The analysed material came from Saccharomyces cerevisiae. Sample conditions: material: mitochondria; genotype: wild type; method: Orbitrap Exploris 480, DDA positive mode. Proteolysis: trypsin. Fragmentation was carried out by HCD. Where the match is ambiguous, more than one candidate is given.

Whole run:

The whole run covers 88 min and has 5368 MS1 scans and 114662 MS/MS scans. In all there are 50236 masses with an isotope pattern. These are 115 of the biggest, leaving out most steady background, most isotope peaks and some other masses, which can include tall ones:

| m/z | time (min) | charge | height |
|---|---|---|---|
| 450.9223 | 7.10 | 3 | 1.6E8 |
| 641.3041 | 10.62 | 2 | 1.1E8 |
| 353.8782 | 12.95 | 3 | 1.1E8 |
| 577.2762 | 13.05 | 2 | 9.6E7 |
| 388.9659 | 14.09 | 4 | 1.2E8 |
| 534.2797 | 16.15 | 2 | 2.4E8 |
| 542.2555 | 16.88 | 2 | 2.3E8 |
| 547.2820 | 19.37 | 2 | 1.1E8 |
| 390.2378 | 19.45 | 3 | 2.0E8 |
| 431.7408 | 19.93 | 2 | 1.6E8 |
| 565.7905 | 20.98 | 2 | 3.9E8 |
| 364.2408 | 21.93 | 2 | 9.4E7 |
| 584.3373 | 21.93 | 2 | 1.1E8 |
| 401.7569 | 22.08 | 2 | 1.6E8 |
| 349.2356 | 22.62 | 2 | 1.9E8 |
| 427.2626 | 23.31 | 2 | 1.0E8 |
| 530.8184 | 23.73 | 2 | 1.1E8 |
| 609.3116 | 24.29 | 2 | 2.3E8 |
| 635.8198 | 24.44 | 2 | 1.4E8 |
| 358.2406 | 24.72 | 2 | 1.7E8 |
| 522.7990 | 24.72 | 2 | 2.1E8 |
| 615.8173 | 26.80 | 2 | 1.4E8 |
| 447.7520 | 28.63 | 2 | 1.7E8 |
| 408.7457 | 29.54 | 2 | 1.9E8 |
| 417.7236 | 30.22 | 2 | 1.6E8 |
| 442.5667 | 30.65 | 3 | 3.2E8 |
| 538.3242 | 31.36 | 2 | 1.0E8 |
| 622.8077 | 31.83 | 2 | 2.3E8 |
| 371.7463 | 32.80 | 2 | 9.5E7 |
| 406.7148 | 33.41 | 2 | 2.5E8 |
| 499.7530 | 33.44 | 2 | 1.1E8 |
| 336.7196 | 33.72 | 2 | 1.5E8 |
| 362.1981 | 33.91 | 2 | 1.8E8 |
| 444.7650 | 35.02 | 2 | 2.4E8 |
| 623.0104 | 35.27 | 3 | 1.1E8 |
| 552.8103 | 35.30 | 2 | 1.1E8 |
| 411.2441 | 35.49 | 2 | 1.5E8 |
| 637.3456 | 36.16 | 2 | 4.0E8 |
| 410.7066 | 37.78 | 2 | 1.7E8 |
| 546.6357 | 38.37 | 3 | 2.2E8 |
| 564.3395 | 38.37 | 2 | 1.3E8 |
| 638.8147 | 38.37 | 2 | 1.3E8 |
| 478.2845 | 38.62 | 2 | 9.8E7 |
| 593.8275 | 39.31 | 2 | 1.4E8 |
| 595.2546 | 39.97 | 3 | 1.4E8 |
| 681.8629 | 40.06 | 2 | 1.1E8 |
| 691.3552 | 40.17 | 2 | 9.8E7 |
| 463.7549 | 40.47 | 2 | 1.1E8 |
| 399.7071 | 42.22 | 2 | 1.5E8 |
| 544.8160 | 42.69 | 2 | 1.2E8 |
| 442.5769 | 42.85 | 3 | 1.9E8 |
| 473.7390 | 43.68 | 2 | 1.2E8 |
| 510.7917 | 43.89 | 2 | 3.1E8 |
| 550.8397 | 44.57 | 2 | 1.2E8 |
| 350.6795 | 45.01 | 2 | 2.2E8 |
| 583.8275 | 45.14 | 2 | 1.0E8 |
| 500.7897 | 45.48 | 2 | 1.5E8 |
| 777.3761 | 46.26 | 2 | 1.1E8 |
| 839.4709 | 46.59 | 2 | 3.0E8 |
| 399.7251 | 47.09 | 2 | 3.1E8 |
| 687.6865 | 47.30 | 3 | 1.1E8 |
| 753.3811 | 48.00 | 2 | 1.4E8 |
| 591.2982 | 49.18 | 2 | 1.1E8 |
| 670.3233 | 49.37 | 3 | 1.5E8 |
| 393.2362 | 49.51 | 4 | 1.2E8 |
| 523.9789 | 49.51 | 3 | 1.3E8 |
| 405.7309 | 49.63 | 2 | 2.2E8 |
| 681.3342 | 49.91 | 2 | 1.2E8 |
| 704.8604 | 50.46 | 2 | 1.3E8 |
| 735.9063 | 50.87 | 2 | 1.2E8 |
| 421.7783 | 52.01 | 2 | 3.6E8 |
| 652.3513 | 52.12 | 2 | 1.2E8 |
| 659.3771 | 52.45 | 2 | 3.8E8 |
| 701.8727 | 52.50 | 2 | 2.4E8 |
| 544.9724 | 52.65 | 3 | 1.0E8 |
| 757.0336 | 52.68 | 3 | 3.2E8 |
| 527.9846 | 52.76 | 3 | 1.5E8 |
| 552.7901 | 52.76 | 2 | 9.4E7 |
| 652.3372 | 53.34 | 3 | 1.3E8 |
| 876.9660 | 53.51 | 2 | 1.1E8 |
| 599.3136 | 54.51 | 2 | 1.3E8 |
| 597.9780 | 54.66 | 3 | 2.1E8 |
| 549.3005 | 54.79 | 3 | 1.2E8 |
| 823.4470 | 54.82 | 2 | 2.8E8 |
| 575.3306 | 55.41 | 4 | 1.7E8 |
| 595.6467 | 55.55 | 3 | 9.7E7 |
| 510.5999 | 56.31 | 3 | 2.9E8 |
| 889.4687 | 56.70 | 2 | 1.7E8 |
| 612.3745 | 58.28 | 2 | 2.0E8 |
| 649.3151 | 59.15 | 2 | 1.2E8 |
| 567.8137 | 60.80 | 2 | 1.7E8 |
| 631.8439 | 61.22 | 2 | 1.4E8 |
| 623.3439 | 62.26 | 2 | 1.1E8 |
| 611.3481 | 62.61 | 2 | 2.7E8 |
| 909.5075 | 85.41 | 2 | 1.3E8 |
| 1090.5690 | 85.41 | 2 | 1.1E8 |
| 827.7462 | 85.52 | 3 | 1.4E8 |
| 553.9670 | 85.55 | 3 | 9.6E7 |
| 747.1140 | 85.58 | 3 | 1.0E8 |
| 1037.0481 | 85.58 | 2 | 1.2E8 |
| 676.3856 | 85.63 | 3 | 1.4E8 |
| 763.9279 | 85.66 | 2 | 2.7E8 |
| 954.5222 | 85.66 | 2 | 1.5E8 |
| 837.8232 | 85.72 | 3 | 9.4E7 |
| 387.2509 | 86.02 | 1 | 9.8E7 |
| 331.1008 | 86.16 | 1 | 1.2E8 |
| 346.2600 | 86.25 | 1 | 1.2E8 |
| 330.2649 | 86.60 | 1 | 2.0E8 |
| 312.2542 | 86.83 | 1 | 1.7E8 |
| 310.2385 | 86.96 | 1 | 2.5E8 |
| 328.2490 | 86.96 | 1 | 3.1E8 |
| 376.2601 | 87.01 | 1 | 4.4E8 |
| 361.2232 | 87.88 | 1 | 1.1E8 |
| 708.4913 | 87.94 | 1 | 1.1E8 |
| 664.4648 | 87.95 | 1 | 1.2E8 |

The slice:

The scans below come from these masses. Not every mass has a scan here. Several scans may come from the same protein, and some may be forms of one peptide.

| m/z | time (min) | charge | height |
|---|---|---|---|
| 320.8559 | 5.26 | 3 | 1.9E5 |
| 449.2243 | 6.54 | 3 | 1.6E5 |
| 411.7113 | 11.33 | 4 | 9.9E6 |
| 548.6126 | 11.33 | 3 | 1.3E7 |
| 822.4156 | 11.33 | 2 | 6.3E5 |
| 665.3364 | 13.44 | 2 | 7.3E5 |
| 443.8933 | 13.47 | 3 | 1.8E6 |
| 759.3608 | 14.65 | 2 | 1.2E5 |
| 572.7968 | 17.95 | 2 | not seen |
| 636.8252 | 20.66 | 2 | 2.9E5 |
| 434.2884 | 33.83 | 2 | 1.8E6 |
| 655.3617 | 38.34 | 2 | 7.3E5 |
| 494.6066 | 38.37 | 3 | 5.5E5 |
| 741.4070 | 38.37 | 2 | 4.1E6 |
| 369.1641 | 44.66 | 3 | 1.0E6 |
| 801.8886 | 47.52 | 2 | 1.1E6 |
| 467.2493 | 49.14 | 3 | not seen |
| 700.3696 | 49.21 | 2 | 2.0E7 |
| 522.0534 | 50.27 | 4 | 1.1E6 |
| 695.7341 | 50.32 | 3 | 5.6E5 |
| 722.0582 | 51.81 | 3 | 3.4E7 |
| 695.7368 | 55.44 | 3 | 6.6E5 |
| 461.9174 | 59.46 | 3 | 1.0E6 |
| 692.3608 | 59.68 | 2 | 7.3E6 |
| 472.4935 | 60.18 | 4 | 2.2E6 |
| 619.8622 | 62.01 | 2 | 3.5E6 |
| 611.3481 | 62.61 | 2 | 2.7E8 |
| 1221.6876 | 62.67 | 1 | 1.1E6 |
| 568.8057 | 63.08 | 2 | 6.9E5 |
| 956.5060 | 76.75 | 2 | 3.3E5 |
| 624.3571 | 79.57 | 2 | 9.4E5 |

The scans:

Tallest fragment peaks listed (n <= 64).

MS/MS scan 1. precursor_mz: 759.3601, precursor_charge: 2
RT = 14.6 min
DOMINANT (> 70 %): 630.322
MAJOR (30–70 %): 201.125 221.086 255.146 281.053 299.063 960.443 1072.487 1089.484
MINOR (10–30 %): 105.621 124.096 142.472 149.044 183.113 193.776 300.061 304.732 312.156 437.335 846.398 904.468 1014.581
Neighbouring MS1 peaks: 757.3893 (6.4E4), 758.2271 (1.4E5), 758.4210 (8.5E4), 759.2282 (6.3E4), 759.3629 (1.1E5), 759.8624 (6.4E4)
Matched peaks:
183.113 b2-H2O
201.125 b2
312.156 b3-H2O
630.322 y5
846.398 y7
960.443 y8
1089.484 y9
Putative peptide: ISEVENTDPTQER (confidence 0.90)
Source protein: Malate dehydrogenase, mitochondrial (MDH1, P17505)

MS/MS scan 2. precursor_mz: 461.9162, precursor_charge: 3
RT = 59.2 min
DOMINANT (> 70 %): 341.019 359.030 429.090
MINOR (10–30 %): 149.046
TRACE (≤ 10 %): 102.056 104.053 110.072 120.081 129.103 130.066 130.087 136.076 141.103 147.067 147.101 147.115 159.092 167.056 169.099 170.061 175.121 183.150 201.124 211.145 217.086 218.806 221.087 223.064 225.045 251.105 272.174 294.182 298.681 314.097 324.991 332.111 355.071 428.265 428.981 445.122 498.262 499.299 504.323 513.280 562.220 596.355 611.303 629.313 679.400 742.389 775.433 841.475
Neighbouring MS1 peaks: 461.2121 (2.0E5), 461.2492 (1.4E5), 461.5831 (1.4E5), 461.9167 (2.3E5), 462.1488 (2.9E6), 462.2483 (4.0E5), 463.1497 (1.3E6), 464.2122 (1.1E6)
Matched peaks:
104.053 immonium M
175.121 y1
217.086 b2
272.174 y2
298.681 y6++
314.097 b3-H2O
332.111 b3
428.265 y4
499.299 y5
562.220 b5
596.355 y6
Putative peptide: DTDMVLIPAGVPR (confidence 0.90)
Source protein: Malate dehydrogenase, mitochondrial (MDH1, P17505)

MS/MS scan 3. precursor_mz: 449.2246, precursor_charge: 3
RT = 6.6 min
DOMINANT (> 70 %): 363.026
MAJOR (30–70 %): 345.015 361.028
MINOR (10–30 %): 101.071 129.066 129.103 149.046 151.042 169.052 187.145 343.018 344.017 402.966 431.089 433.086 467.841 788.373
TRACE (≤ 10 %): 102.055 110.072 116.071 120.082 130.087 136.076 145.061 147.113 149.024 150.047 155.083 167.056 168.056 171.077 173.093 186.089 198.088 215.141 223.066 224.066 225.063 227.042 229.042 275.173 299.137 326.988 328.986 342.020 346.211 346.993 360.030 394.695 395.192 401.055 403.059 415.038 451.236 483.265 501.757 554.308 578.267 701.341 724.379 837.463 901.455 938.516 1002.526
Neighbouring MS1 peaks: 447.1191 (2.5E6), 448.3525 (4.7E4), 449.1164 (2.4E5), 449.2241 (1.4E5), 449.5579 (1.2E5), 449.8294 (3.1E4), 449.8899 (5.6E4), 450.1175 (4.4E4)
Matched peaks:
101.071 a2
110.072 immonium H
129.066 b2
129.103 y1-H2O
130.087 y1-NH3
147.113 y1
186.089 b3
275.173 y3
346.211 y4
394.695 y8++
451.236 y9++
483.265 y5
501.757 y10++
554.308 y6
701.341 y7
724.379 y8-CH4SO
788.373 y8
837.463 y9-CH4SO
901.455 y9
Putative peptide: GAGSATLSM(+15.99)AHAGAK (confidence 0.99)
Source protein: Malate dehydrogenase, mitochondrial (MDH1, P17505)

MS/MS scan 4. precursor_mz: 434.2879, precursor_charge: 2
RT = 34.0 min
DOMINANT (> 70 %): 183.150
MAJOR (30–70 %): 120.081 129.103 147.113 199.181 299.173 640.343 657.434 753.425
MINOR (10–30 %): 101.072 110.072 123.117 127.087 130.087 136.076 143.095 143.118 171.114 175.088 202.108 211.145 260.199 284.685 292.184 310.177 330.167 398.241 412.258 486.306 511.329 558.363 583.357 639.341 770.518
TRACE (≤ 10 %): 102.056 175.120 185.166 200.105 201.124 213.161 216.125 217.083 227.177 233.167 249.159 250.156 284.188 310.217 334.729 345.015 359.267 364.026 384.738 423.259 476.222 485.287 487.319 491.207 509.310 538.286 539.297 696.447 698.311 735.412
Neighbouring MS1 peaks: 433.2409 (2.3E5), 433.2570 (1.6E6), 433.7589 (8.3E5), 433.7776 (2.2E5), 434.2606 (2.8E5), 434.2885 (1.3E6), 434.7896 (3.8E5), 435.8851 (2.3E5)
Matched peaks:
101.072 immonium Q
129.103 y1-H2O
130.087 y1-NH3
147.113 y1
183.150 a2
211.145 b2
260.199 y2
299.173 internal VAQ
310.217 b3
359.267 y3
398.241 internal VAQV
412.258 internal IVAQ
509.310 b5
558.363 y5
657.434 y6
770.518 y7
Putative peptide: PIVAQVLK (confidence 0.99)
Source protein: Malate dehydrogenase, mitochondrial (MDH1, P17505)

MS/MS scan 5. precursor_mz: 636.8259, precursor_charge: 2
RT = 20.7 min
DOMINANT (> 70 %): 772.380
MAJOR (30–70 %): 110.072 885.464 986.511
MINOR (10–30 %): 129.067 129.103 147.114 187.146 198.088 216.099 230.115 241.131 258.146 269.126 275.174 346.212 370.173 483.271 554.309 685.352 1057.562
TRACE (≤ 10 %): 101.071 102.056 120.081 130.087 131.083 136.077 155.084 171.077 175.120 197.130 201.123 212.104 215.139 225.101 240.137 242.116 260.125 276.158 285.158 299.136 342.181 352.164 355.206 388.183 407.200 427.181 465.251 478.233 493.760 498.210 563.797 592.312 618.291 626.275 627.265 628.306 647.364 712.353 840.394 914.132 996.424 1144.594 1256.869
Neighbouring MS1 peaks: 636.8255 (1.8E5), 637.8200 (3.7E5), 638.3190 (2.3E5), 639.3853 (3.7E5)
Relative to scan 3, the neutral mass is about 73.01 Da lighter. Recurring here: scan 3's y1, y3, y4, y5 and y6.
Matched peaks:
101.071 a2
110.072 immonium H
129.067 b2
129.103 y1-H2O
130.087 y1-NH3
147.114 y1
187.146 internal TL-CO
197.130 internal TL-H2O
198.088 b3-H2O
201.123 y2-NH3
215.139 internal TL
216.099 b3
242.116 internal SAT-H2O
258.146 y3-NH3
260.125 internal SAT
269.126 b4-H2O
275.174 y3
346.212 y4
370.173 b5-H2O
388.183 b5
427.181 internal SMAH
483.271 y5
493.760 y10++
554.309 y6
563.797 y12-H2O++
592.312 y13-H2O++
628.306 p-NH3++
685.352 y7
772.380 y8
885.464 y9
986.511 y10
1057.562 y11
1144.594 y12
Putative peptide: AGSATLSMAHAGAK (confidence 0.99)
Source protein: Malate dehydrogenase, mitochondrial (MDH1, P17505)

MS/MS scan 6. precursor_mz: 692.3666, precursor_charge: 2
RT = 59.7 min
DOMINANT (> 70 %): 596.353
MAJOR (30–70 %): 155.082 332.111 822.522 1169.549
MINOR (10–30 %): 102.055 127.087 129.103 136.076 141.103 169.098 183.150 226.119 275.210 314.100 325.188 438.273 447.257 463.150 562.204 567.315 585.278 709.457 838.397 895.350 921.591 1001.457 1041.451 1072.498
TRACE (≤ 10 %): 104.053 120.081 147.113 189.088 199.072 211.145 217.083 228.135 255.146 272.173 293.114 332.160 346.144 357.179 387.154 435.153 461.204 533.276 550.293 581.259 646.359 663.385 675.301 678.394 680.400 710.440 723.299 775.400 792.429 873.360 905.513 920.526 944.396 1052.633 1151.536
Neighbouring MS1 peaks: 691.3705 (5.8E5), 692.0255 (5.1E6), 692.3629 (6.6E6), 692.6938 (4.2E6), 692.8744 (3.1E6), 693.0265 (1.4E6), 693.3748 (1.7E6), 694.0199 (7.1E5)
The same neutral mass as scan 2, at another charge and at about the same time. Shared peaks include that scan's b2, b3, y2 and y6.
Matched peaks:
104.053 immonium M
189.088 a2
199.072 b2-H2O
217.083 b2
226.119 internal PAG
228.135 internal AGV
255.146 y2-NH3
272.173 y2
314.100 b3-H2O
325.188 internal PAGV
332.111 b3
346.144 internal DMV
435.153 a4
463.150 b4
596.353 y6
675.301 b6
822.522 y8
921.591 y9
1052.633 y10
Putative peptide: DTDMVLIPAGVPR (confidence 0.90)
Source protein: Malate dehydrogenase, mitochondrial (MDH1, P17505)
Probably co-isolated: KGPAPLNLEIPAYEFDGDK/3 at m/z 692.02, with y1 147.113, y5 581.259, b7 678.394, y7 873.360, b9 920.526, y9 1041.451

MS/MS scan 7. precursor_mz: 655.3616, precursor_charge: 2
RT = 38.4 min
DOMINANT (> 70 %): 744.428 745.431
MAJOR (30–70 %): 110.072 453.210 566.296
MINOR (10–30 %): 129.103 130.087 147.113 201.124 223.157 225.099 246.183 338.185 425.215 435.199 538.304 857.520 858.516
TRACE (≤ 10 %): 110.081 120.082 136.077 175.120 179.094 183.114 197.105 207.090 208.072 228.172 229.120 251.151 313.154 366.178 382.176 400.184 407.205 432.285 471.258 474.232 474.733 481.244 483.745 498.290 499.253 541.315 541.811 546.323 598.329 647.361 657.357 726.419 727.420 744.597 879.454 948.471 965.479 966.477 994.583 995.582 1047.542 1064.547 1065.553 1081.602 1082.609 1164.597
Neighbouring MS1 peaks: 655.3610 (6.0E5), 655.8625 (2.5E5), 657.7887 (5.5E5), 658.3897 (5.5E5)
Matched peaks:
110.072 immonium H
129.103 y1-H2O
130.087 y1-NH3
147.113 y1
197.105 internal SH-CO
201.124 a2
207.090 internal SH-H2O
223.157 internal HI-CO
225.099 internal SH
228.172 y2-H2O
229.120 b2
246.183 y2
251.151 internal HI
313.154 internal PTN
338.185 internal LSH
400.184 internal PTNS
425.215 a4
432.285 y4
435.199 b4-H2O
453.210 b4
474.232 b9-H2O++
474.733 b9-NH3++
499.253 internal PTNSV
538.304 a5
541.315 y10++
546.323 y5
566.296 b5
726.419 y7-H2O
744.428 y7
857.520 y8
965.479 b9
994.583 y9
1064.547 b10
1081.602 y10
Putative peptide: DLSHIPTNSVVK (confidence 0.99)
Source protein: Malate dehydrogenase, mitochondrial (MDH1, P17505)

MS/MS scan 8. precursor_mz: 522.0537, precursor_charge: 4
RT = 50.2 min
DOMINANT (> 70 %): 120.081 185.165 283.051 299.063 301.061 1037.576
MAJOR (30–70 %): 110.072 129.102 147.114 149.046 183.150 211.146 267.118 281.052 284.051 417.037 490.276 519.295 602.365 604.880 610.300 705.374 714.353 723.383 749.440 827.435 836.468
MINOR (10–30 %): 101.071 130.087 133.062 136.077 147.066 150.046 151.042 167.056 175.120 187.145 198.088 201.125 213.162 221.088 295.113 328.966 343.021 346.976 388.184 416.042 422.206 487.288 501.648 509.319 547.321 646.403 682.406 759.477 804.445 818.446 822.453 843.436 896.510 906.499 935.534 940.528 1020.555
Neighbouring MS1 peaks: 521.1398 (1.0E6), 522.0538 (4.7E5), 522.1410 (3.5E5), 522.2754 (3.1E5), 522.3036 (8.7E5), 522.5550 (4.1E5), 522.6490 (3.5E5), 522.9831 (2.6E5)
Matched peaks:
101.071 immonium Q
110.072 immonium H
129.102 y1-H2O
130.087 y1-NH3
147.114 y1
185.165 a2
213.162 b2
519.295 y9++
610.300 y5-NH3
714.353 y6
804.445 b9-H2O
822.453 b9
827.435 y7
935.534 b10
940.528 y8
1020.555 y9-NH3
1037.576 y9
Putative peptide: VIGGHSGITIIPLISQTNHK (confidence 0.90)
Source protein: Malate dehydrogenase, mitochondrial (MDH1, P17505)

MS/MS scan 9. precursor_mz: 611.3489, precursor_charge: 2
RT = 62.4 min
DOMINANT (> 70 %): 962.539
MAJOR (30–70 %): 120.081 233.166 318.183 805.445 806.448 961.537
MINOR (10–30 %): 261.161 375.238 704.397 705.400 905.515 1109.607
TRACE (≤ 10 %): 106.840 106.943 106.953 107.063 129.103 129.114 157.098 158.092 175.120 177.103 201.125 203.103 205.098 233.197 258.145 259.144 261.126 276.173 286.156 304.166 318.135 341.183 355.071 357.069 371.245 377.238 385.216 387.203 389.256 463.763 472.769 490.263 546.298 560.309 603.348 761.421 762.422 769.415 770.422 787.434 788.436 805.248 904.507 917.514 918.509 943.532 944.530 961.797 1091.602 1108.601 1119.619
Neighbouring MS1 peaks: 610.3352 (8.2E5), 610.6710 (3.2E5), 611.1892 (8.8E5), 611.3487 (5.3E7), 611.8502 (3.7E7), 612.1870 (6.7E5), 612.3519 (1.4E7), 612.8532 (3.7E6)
Matched peaks:
120.081 immonium F
129.103 internal GV-CO
129.114 immonium R
157.098 internal GV
158.092 y1-NH3
175.120 y1
177.103 internal FG-CO
201.125 internal VT
203.103 internal TT
205.098 internal FG
233.166 a2
258.145 internal GVT
261.161 b2
304.166 internal FGV
318.183 b3
375.238 y3
490.263 y4
546.298 y10-NH3++
603.348 y5
704.397 y6
787.434 y7-H2O
805.445 y7
904.507 y8
943.532 y9-H2O
961.537 y9
1108.601 y10
Putative peptide: LFGVTTLDSIR (confidence 0.99)
Source protein: Malate dehydrogenase, mitochondrial (MDH1, P17505)

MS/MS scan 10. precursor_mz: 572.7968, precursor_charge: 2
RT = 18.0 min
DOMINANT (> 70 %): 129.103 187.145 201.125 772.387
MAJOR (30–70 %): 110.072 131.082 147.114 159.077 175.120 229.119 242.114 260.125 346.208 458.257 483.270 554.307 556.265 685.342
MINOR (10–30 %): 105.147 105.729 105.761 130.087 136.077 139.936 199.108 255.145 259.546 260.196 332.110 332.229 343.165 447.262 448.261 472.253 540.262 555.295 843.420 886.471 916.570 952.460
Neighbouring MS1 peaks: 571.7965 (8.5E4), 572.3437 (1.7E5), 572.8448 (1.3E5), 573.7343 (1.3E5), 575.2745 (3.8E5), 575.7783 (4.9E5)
Relative to scan 5, this peptide measures about 128.06 Da lighter. Shared peaks include that scan's y1, y4, y5, y6, y7 and y8. Shifted by that mass: scan 5's b5 to 260.125 (b3 here).
Matched peaks:
110.072 immonium H
129.103 y1-H2O
130.087 y1-NH3
131.082 a2
147.114 y1
159.077 b2
201.125 y2-NH3
242.114 b3-H2O
260.125 b3
346.208 y4
483.270 y5
554.307 y6
685.342 y7
772.387 y8
Putative peptide: SATLSMAHAGAK (confidence 0.99)
Source protein: Malate dehydrogenase, mitochondrial (MDH1, P17505)

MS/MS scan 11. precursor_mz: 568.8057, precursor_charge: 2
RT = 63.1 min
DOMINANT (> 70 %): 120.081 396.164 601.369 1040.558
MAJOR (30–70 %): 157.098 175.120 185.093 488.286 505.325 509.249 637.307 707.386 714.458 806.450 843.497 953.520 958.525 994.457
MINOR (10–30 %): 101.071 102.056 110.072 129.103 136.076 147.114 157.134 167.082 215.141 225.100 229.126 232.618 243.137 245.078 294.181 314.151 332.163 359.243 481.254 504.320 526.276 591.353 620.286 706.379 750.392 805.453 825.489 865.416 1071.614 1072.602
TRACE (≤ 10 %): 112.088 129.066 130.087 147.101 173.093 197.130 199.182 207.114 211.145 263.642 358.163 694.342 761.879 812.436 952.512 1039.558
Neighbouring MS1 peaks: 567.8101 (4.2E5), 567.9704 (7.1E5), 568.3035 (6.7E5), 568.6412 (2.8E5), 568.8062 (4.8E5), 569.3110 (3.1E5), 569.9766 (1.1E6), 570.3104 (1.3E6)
Matched peaks:
120.081 immonium F
129.103 y1-H2O
130.087 y1-NH3
147.114 y1
157.098 a2
167.082 b2-H2O
185.093 b2
294.181 y2
314.151 b3-H2O
332.163 b3
504.320 y4
591.353 y5
706.379 y6
805.453 y7
952.512 y8
1039.558 y9
Putative peptide: PSFVDSPLFK (confidence 0.99)
Source protein: Malate dehydrogenase, mitochondrial (MDH1, P17505)

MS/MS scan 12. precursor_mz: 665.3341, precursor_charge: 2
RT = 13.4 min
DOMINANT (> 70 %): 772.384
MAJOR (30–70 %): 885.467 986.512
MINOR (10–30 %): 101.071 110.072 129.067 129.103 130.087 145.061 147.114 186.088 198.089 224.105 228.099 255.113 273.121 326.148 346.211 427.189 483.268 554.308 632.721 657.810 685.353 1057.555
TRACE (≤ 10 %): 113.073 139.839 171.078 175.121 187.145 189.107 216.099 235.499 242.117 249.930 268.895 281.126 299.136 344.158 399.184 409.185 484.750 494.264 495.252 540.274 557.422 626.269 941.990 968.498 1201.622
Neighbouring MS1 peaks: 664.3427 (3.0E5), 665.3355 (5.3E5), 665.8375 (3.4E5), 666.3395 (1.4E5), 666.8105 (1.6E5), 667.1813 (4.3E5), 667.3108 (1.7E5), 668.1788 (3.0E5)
Against scan 3, the neutral mass is about 16.00 Da lighter. Shared peaks include scan 3's b2, b3, y1, y4, y5 and y6. Shifted by that mass: that scan's y7 to 685.353, y8 to 772.384, y9 to 885.467.
Matched peaks:
101.071 a2
110.072 immonium H
129.067 b2
129.103 y1-H2O
130.087 y1-NH3
145.061 internal GS
147.114 y1
186.088 b3
198.089 internal AGS-H2O
216.099 internal AGS
255.113 b4-H2O
273.121 b4
326.148 b5-H2O
344.158 b5
346.211 y4
483.268 y5
484.750 y10-H2O++
554.308 y6
685.353 y7
772.384 y8
885.467 y9
968.498 y10-H2O
986.512 y10
1057.555 y11
1201.622 y13
Putative peptide: GAGSATLSMAHAGAK (confidence 0.99)
Source protein: Malate dehydrogenase, mitochondrial (MDH1, P17505)

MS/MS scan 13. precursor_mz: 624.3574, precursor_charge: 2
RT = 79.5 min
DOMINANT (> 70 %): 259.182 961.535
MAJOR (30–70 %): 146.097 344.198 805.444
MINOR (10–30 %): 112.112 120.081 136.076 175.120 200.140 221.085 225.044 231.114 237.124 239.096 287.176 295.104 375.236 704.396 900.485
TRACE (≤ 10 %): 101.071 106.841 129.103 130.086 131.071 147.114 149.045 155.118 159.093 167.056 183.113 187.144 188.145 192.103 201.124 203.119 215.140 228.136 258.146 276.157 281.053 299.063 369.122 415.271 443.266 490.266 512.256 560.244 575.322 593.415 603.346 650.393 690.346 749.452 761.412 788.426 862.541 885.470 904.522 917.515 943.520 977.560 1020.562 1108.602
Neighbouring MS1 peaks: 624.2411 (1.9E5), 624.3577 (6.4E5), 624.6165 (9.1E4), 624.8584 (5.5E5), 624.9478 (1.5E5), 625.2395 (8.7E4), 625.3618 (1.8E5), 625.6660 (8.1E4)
Against scan 9, the neutral mass is about 26.02 Da heavier. Shared peaks include that scan's y1, y3, y4, y5, y6, y7, y9 and y10. Shifted by that mass: scan 9's b2 to 287.176, b3 to 344.198.
Matched peaks:
112.112 a1
120.081 immonium F
175.120 y1
183.113 internal VT-H2O
187.144 internal TL-CO
201.124 internal VT
215.140 internal TL
258.146 internal GVT
259.182 a2
287.176 b2
344.198 b3
375.236 y3
415.271 a4
443.266 b4
490.266 y4
603.346 y5
704.396 y6
805.444 y7
943.520 y9-H2O
961.535 y9
1108.602 y10
Putative peptide: (+26.02)-LFGVTTLDSIR (confidence 0.85)
Source protein: Malate dehydrogenase, mitochondrial (MDH1, P17505)

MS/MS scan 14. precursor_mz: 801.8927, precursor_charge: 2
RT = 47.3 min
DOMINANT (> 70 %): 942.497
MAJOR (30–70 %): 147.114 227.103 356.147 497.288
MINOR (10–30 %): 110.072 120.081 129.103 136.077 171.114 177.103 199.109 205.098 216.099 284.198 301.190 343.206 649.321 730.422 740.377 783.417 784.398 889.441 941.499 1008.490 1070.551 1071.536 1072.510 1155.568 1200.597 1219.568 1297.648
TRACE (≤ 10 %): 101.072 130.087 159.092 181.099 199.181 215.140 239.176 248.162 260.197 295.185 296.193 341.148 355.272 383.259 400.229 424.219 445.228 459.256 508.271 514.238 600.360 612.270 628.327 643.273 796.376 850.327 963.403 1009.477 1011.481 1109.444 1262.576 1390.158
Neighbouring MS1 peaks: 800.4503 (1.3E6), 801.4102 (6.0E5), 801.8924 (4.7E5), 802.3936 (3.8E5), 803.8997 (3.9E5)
Matched peaks:
120.081 immonium F
129.103 y1-H2O
130.087 y1-NH3
147.114 y1
177.103 a2
205.098 b2
260.197 y2
356.147 internal PEE
514.238 b5-H2O
612.270 internal PDGLNN(+0.98)
643.273 b6-H2O
649.321 y12++
730.422 y7
942.497 y9
1071.536 y10
1200.597 y11
1297.648 y12
Putative peptide: GFTPEEPDGLNN(+0.98)ALK (confidence 0.50) / GFTPEEPDGLN(+0.98)NALK (confidence 0.45)
Source protein: Malate dehydrogenase, mitochondrial (MDH1, P17505)

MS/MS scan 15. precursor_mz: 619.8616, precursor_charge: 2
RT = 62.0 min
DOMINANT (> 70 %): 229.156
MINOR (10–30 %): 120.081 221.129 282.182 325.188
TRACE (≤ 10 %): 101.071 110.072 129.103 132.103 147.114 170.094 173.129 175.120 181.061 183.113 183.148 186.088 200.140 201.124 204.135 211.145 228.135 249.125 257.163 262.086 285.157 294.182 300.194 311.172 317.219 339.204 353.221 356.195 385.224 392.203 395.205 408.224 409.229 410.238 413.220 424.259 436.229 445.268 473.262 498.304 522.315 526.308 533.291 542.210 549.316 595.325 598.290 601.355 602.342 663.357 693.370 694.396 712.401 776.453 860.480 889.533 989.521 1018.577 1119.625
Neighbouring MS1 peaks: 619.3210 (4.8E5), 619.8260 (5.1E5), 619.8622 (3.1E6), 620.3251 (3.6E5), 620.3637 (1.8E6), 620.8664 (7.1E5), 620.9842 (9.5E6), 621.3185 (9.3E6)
Matched peaks:
101.071 immonium Q
132.103 y1
173.129 a2
183.113 b2-H2O
186.088 internal GQ
201.124 b2
211.145 y2-H2O
228.135 internal GGI
229.156 y2
282.182 b3-H2O
285.157 internal GGGI
300.194 b3
339.204 y3-H2O
356.195 internal GIGQ
694.396 b9-H2O
712.401 b9
Putative peptide: VTVLGAGGGIGQPL (confidence 0.85)
Source protein: Malate dehydrogenase, mitochondrial (MDH1, P17505)

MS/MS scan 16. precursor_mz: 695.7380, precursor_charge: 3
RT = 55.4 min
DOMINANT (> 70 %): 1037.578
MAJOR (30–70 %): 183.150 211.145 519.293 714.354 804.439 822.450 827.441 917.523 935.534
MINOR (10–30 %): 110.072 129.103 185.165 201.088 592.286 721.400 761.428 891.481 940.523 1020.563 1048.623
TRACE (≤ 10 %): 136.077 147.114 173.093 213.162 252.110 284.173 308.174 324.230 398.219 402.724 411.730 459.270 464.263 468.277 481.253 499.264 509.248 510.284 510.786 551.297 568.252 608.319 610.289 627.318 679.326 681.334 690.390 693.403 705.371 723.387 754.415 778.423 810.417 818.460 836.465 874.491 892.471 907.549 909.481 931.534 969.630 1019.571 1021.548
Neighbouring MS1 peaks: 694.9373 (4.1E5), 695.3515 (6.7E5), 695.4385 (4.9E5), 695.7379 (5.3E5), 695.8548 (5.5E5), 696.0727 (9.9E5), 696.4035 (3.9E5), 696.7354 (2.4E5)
Same neutral mass as scan 8, at another charge, but 5 min later. Recurring here: that scan's b9, b10, y1, y6, y7, y8, y9 and y9++.
Matched peaks:
110.072 immonium H
129.103 y1-H2O
147.114 y1
183.150 internal IP-CO
185.165 a2
211.145 internal IP
213.162 b2
252.110 internal NH
284.173 y2
324.230 internal IIP
398.219 y3
402.724 b9-H2O++
411.730 b9++
459.270 b10-H2O++
464.263 b5
468.277 b10++
481.253 y4-H2O
499.264 y4
510.284 y9-H2O++
510.786 y9-NH3++
519.293 y9++
551.297 b6
608.319 b7
610.289 y5-NH3
627.318 y5
714.354 y6
721.400 b8
804.439 b9-H2O
810.417 y7-NH3
822.450 b9
827.441 y7
917.523 b10-H2O
935.534 b10
940.523 y8
1019.571 y9-H2O
1020.563 y9-NH3
1037.578 y9
1048.623 b11
Putative peptide: VIGGHSGITIIPLISQTNHK (confidence 0.99)
Source protein: Malate dehydrogenase, mitochondrial (MDH1, P17505)

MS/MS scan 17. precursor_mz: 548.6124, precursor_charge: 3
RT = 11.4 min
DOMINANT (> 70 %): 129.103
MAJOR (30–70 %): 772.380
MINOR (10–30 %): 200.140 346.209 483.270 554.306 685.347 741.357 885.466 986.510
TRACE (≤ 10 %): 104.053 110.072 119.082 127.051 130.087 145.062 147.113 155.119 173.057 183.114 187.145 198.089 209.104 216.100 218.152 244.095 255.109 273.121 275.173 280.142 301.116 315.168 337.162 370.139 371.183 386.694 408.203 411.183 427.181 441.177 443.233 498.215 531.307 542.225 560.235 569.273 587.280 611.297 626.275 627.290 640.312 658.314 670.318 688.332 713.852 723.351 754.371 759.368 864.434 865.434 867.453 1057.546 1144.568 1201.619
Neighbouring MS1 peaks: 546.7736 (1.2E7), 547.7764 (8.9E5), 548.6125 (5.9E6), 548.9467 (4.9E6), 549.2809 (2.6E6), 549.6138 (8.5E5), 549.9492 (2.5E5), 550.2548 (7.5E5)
Relative to scan 12, the neutral mass is about 314.16 Da heavier. Recurring here: scan 12's y5, y6, y7, y8, y9, y10, y11 and y13. Moved by the same mass: that scan's b2 to 443.233 (b5 here), b4 to 587.280 (b7 here), b5 to 658.314 (b8 here).
Matched peaks:
104.053 immonium M
110.072 immonium H
127.051 internal GS-H2O
129.103 y1-H2O
130.087 y1-NH3
145.062 internal GS
147.113 y1
173.057 internal N(+0.98)G
183.114 b2-NH3
198.089 internal AGS-H2O
200.140 b2
209.104 internal AH
216.100 internal AGS
218.152 y2
244.095 internal N(+0.98)GA
273.121 internal GAGS
275.173 y3
280.142 internal AHA
301.116 internal N(+0.98)GAG
315.168 b3
337.162 internal AHAG
346.209 y4
371.183 b9-H2O++
386.694 y8++
411.183 internal MAHA
427.181 internal SMAH
443.233 b5
483.270 y5
554.306 y6
569.273 b7-H2O
587.280 b7
640.312 b8-H2O
658.314 b8
685.347 y7
713.852 b16++
741.357 b9-H2O
754.371 y8-H2O
759.368 b9
772.380 y8
867.453 y9-H2O
885.466 y9
986.510 y10
1057.546 y11
1144.568 y12
1201.619 y13
Putative peptide: AKN(+0.98)GAGSATLSMAHAGAK (confidence 0.98)
Source protein: Malate dehydrogenase, mitochondrial (MDH1, P17505)

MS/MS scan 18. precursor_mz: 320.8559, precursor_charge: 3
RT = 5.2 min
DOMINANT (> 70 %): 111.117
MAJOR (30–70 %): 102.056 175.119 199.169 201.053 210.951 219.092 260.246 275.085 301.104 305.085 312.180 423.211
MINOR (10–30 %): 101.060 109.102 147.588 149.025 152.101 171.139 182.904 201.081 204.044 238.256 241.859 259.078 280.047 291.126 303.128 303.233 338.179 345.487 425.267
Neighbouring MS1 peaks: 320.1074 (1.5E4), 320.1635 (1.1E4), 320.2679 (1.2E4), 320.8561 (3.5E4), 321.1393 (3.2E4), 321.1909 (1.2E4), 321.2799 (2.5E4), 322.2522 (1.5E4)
Matched peaks:
102.056 immonium E
147.588 b2++
175.119 y1
312.180 y2
423.211 b3
425.267 y3
Putative peptide: RHELIHR (confidence 0.95)
Source protein: Malate dehydrogenase, mitochondrial (MDH1, P17505)

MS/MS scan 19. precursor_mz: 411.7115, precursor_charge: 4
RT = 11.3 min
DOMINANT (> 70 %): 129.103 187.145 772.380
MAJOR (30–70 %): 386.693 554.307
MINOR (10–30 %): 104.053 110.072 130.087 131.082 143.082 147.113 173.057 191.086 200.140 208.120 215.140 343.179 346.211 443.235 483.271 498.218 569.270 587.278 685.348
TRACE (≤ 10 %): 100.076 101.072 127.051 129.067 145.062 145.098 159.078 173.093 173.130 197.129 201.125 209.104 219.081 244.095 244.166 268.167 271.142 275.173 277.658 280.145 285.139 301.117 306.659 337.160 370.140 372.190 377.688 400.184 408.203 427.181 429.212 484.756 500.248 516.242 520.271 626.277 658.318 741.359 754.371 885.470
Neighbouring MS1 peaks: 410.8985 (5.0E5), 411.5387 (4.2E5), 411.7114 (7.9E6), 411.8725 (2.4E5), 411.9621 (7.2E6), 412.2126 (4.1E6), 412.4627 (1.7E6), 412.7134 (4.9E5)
The same neutral mass as scan 17, in a different charge state and at about the same time. Shared peaks include scan 17's y3, y4, y5, y6, y7, y8, y8++ and y9.
Matched peaks:
101.072 internal GA-CO
104.053 immonium M
110.072 immonium H
127.051 internal GS-H2O
129.067 internal GA
129.103 y1-H2O
130.087 y1-NH3
131.082 internal SA-CO
145.062 internal GS
145.098 internal AT-CO
147.113 y1
159.078 internal SA
173.057 internal N(+0.98)G
173.093 internal AT
187.145 internal TL-CO
191.086 internal SM-CO
197.129 internal TL-H2O
200.140 b2
201.125 y2-NH3
209.104 internal AH
215.140 internal TL
219.081 internal SM
244.095 internal N(+0.98)GA
275.173 y3
277.658 y6++
285.139 b7-H2O++
301.117 internal N(+0.98)GAG
343.179 y7++
346.211 y4
372.190 b4
377.688 y8-H2O++
386.693 y8++
427.181 internal SMAH
443.235 y9++
483.271 y5
484.756 y10-H2O++
500.248 b6
520.271 y11-H2O++
554.307 y6
569.270 b7-H2O
587.278 b7
658.318 b8
685.348 y7
741.359 b9-H2O
754.371 y8-H2O
772.380 y8
885.470 y9
Putative peptide: AKN(+0.98)GAGSATLSMAHAGAK (confidence 0.90)
Source protein: Malate dehydrogenase, mitochondrial (MDH1, P17505)

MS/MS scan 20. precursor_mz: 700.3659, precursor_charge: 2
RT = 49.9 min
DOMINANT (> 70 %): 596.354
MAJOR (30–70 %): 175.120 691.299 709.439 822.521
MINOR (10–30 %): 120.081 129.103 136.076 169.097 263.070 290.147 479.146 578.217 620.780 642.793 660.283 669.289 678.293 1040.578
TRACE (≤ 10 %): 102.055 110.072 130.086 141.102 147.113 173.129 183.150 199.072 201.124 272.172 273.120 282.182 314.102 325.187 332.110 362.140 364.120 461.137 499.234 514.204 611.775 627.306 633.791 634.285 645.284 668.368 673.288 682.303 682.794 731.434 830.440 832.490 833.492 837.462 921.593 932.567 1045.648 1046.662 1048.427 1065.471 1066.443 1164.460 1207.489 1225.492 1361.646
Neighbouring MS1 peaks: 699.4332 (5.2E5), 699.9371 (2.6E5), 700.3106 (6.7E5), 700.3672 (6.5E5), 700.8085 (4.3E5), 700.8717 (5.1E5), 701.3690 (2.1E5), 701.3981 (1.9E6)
Relative to scan 2, the neutral mass is about 15.99 Da heavier. Shared peaks include that scan's b3, y1, y2 and y6. Moved by the same mass: that scan's b5 to 578.217.
Matched peaks:
141.102 internal PA-CO
169.097 internal PA
175.120 y1
199.072 b2-H2O
263.070 internal DM(+15.99)
272.172 y2
282.182 internal IPA
314.102 b3-H2O
325.187 internal PAGV
332.110 b3
362.140 internal DM(+15.99)V
364.120 internal TDM(+15.99)
461.137 b4-H2O
479.146 b4
578.217 b5
596.354 y6
627.306 b6-CH4SO
668.368 p-CH4SO++
673.288 b6-H2O
691.299 b6
709.439 y7
822.521 y8
921.593 y9
Putative peptide: DTDM(+15.99)VLIPAGVPR (confidence 0.90)
Source protein: Malate dehydrogenase, mitochondrial (MDH1, P17505)

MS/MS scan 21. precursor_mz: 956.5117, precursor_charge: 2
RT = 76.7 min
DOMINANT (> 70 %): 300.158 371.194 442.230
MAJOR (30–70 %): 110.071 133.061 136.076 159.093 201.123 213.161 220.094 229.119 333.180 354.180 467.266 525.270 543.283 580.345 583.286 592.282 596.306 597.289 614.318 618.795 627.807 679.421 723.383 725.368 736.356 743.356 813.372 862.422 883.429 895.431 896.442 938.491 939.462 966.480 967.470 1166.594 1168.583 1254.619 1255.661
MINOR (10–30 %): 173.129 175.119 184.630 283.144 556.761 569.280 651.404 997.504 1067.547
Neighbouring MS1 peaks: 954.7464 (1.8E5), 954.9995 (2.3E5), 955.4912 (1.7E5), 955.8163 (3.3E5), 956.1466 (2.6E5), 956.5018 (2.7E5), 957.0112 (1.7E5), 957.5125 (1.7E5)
Matched peaks:
133.061 y1
201.123 a2
220.094 y2
229.119 b2
300.158 b3
333.180 y3
354.180 internal APNA
371.194 b4
442.230 b5
467.266 internal PNAAI
525.270 b6-H2O
543.283 b6
580.345 internal PNAAIL
596.306 b7-H2O
614.318 b7
743.356 b8
883.429 b10-H2O
1254.619 b14
Putative peptide: DLAAATAESAPNAAILVISN (confidence 0.99)
Source protein: Malate dehydrogenase, mitochondrial (MDH1, P17505)

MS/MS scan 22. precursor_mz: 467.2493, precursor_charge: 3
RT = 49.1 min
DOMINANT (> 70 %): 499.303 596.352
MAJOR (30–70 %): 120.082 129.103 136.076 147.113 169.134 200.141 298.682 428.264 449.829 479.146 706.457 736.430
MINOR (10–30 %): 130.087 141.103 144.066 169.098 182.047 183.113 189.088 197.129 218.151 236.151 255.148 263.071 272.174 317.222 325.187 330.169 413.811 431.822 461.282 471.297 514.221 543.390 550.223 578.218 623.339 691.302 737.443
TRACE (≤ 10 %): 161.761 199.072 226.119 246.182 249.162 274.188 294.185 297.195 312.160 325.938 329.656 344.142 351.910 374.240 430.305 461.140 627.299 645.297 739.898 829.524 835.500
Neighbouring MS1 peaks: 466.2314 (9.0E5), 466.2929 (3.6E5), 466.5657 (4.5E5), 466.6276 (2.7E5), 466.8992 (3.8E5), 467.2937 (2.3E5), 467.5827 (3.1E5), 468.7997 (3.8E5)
Same neutral mass as scan 20, at another charge. The peaks in common include that scan's b4, b5, b6, y2 and y6.
Matched peaks:
189.088 a2
199.072 b2-H2O
226.119 internal PAG
255.148 y2-NH3
272.174 y2
298.682 y6++
325.187 internal PAGV
428.264 y4
461.140 b4-H2O
479.146 b4
499.303 y5
514.221 b5-CH4SO
550.223 a5
578.218 b5
596.352 y6
627.299 b6-CH4SO
691.302 b6
Putative peptide: DTDM(+15.99)VLIPAGVPR (confidence 0.99)
Source protein: Malate dehydrogenase, mitochondrial (MDH1, P17505)

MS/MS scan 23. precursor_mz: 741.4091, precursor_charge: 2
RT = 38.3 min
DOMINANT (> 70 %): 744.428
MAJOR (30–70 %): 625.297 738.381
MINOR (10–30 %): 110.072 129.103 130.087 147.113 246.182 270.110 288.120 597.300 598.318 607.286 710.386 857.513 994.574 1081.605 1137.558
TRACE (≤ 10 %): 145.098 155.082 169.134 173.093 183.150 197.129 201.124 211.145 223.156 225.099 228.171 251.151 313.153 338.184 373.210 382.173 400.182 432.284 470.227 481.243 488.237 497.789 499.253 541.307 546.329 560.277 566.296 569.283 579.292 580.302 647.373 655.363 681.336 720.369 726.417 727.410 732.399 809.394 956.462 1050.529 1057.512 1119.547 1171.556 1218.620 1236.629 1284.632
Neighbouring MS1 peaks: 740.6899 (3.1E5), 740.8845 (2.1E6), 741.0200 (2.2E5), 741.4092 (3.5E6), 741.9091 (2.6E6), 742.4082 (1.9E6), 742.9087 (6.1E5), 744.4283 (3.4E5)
Against scan 7, this peptide measures about 172.10 Da heavier. The two peak together, so the shorter may have broken off the longer in the ion source. The peaks in common include scan 7's y2, y4, y5, y7, y8, y9, y10 and y10++. Shifted by that mass: that scan's b4 to 625.297 (b6 here), b5 to 738.381 (b7 here), b9 to 1137.558 (b11 here), b10 to 1236.629 (b12 here).
Matched peaks:
110.072 immonium H
129.103 y1-H2O
130.087 y1-NH3
145.098 a2
147.113 y1
155.082 b2-H2O
173.093 b2
183.150 internal IP-CO
201.124 internal LS
211.145 internal IP
223.156 internal HI-CO
225.099 internal SH
228.171 y2-H2O
246.182 y2
251.151 internal HI
270.110 b3-H2O
288.120 b3
313.153 internal PTN
338.184 internal LSH
400.182 internal PTNS
432.284 y4
470.227 b5-H2O
488.237 b5
497.789 y9++
499.253 internal PTNSV
541.307 y10++
546.329 y5
560.277 b11-H2O++
569.283 b11++
597.300 a6
598.318 internal PTNSVV
607.286 b6-H2O
625.297 b6
647.373 y6
655.363 y12++
710.386 a7
720.369 b7-H2O
726.417 y7-H2O
732.399 p-H2O++
738.381 b7
744.428 y7
857.513 y8
994.574 y9
1050.529 b10
1081.605 y10
1119.547 b11-H2O
1137.558 b11
1218.620 b12-H2O
1236.629 b12
Putative peptide: ATDLSHIPTNSVVK (confidence 0.99)
Source protein: Malate dehydrogenase, mitochondrial (MDH1, P17505)

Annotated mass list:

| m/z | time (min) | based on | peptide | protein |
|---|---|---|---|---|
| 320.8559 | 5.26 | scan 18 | RHELIHR | MDH1 |
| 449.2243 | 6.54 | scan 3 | GAGSATLSM(+15.99)AHAGAK | MDH1 |
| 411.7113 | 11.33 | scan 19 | AKN(+0.98)GAGSATLSMAHAGAK | MDH1 |
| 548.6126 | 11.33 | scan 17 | AKN(+0.98)GAGSATLSMAHAGAK | MDH1 |
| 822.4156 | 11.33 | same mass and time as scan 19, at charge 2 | AKN(+0.98)GAGSATLSMAHAGAK | MDH1 |
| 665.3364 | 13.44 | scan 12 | GAGSATLSMAHAGAK | MDH1 |
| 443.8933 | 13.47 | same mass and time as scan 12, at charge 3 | GAGSATLSMAHAGAK | MDH1 |
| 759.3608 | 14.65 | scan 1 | ISEVENTDPTQER | MDH1 |
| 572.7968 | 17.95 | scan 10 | SATLSMAHAGAK | MDH1 |
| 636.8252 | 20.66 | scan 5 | AGSATLSMAHAGAK | MDH1 |
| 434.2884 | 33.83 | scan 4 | PIVAQVLK | MDH1 |
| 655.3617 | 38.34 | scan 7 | DLSHIPTNSVVK | MDH1 |
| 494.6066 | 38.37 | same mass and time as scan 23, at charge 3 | ATDLSHIPTNSVVK | MDH1 |
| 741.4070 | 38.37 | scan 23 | ATDLSHIPTNSVVK | MDH1 |
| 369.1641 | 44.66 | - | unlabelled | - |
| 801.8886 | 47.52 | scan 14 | GFTPEEPDGLNN(+0.98)ALK (site uncertain) | MDH1 |
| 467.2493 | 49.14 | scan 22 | DTDM(+15.99)VLIPAGVPR | MDH1 |
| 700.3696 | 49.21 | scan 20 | DTDM(+15.99)VLIPAGVPR | MDH1 |
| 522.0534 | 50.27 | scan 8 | VIGGHSGITIIPLISQTNHK | MDH1 |
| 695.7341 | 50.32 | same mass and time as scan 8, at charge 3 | VIGGHSGITIIPLISQTNHK | MDH1 |
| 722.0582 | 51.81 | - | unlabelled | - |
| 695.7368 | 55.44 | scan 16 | VIGGHSGITIIPLISQTNHK | MDH1 |
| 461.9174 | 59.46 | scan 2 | DTDMVLIPAGVPR | MDH1 |
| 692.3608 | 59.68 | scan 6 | DTDMVLIPAGVPR | MDH1 |
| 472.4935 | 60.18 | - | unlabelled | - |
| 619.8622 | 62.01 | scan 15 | VTVLGAGGGIGQPL | MDH1 |
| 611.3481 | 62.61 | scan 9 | LFGVTTLDSIR | MDH1 |
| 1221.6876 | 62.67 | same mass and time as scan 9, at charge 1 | LFGVTTLDSIR | MDH1 |
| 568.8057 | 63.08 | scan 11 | PSFVDSPLFK | MDH1 |
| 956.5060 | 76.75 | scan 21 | DLAAATAESAPNAAILVISN | MDH1 |
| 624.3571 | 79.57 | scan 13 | (+26.02)-LFGVTTLDSIR | MDH1 |

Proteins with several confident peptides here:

- Scans 1, 2, 3, 4, 5, 6, 7, 8, 9, 10, 11, 12, 13, 14, 15, 16, 17, 18, 19, 20, 21, 22 and 23: 16 peptides of Malate dehydrogenase, mitochondrial (MDH1, P17505). These scans cover residues 20-33, 58-99, 118-137, 144-151, 161-171, 176-188, 191-210, 217-223, 234-251 and 269-278 of its 334 residues.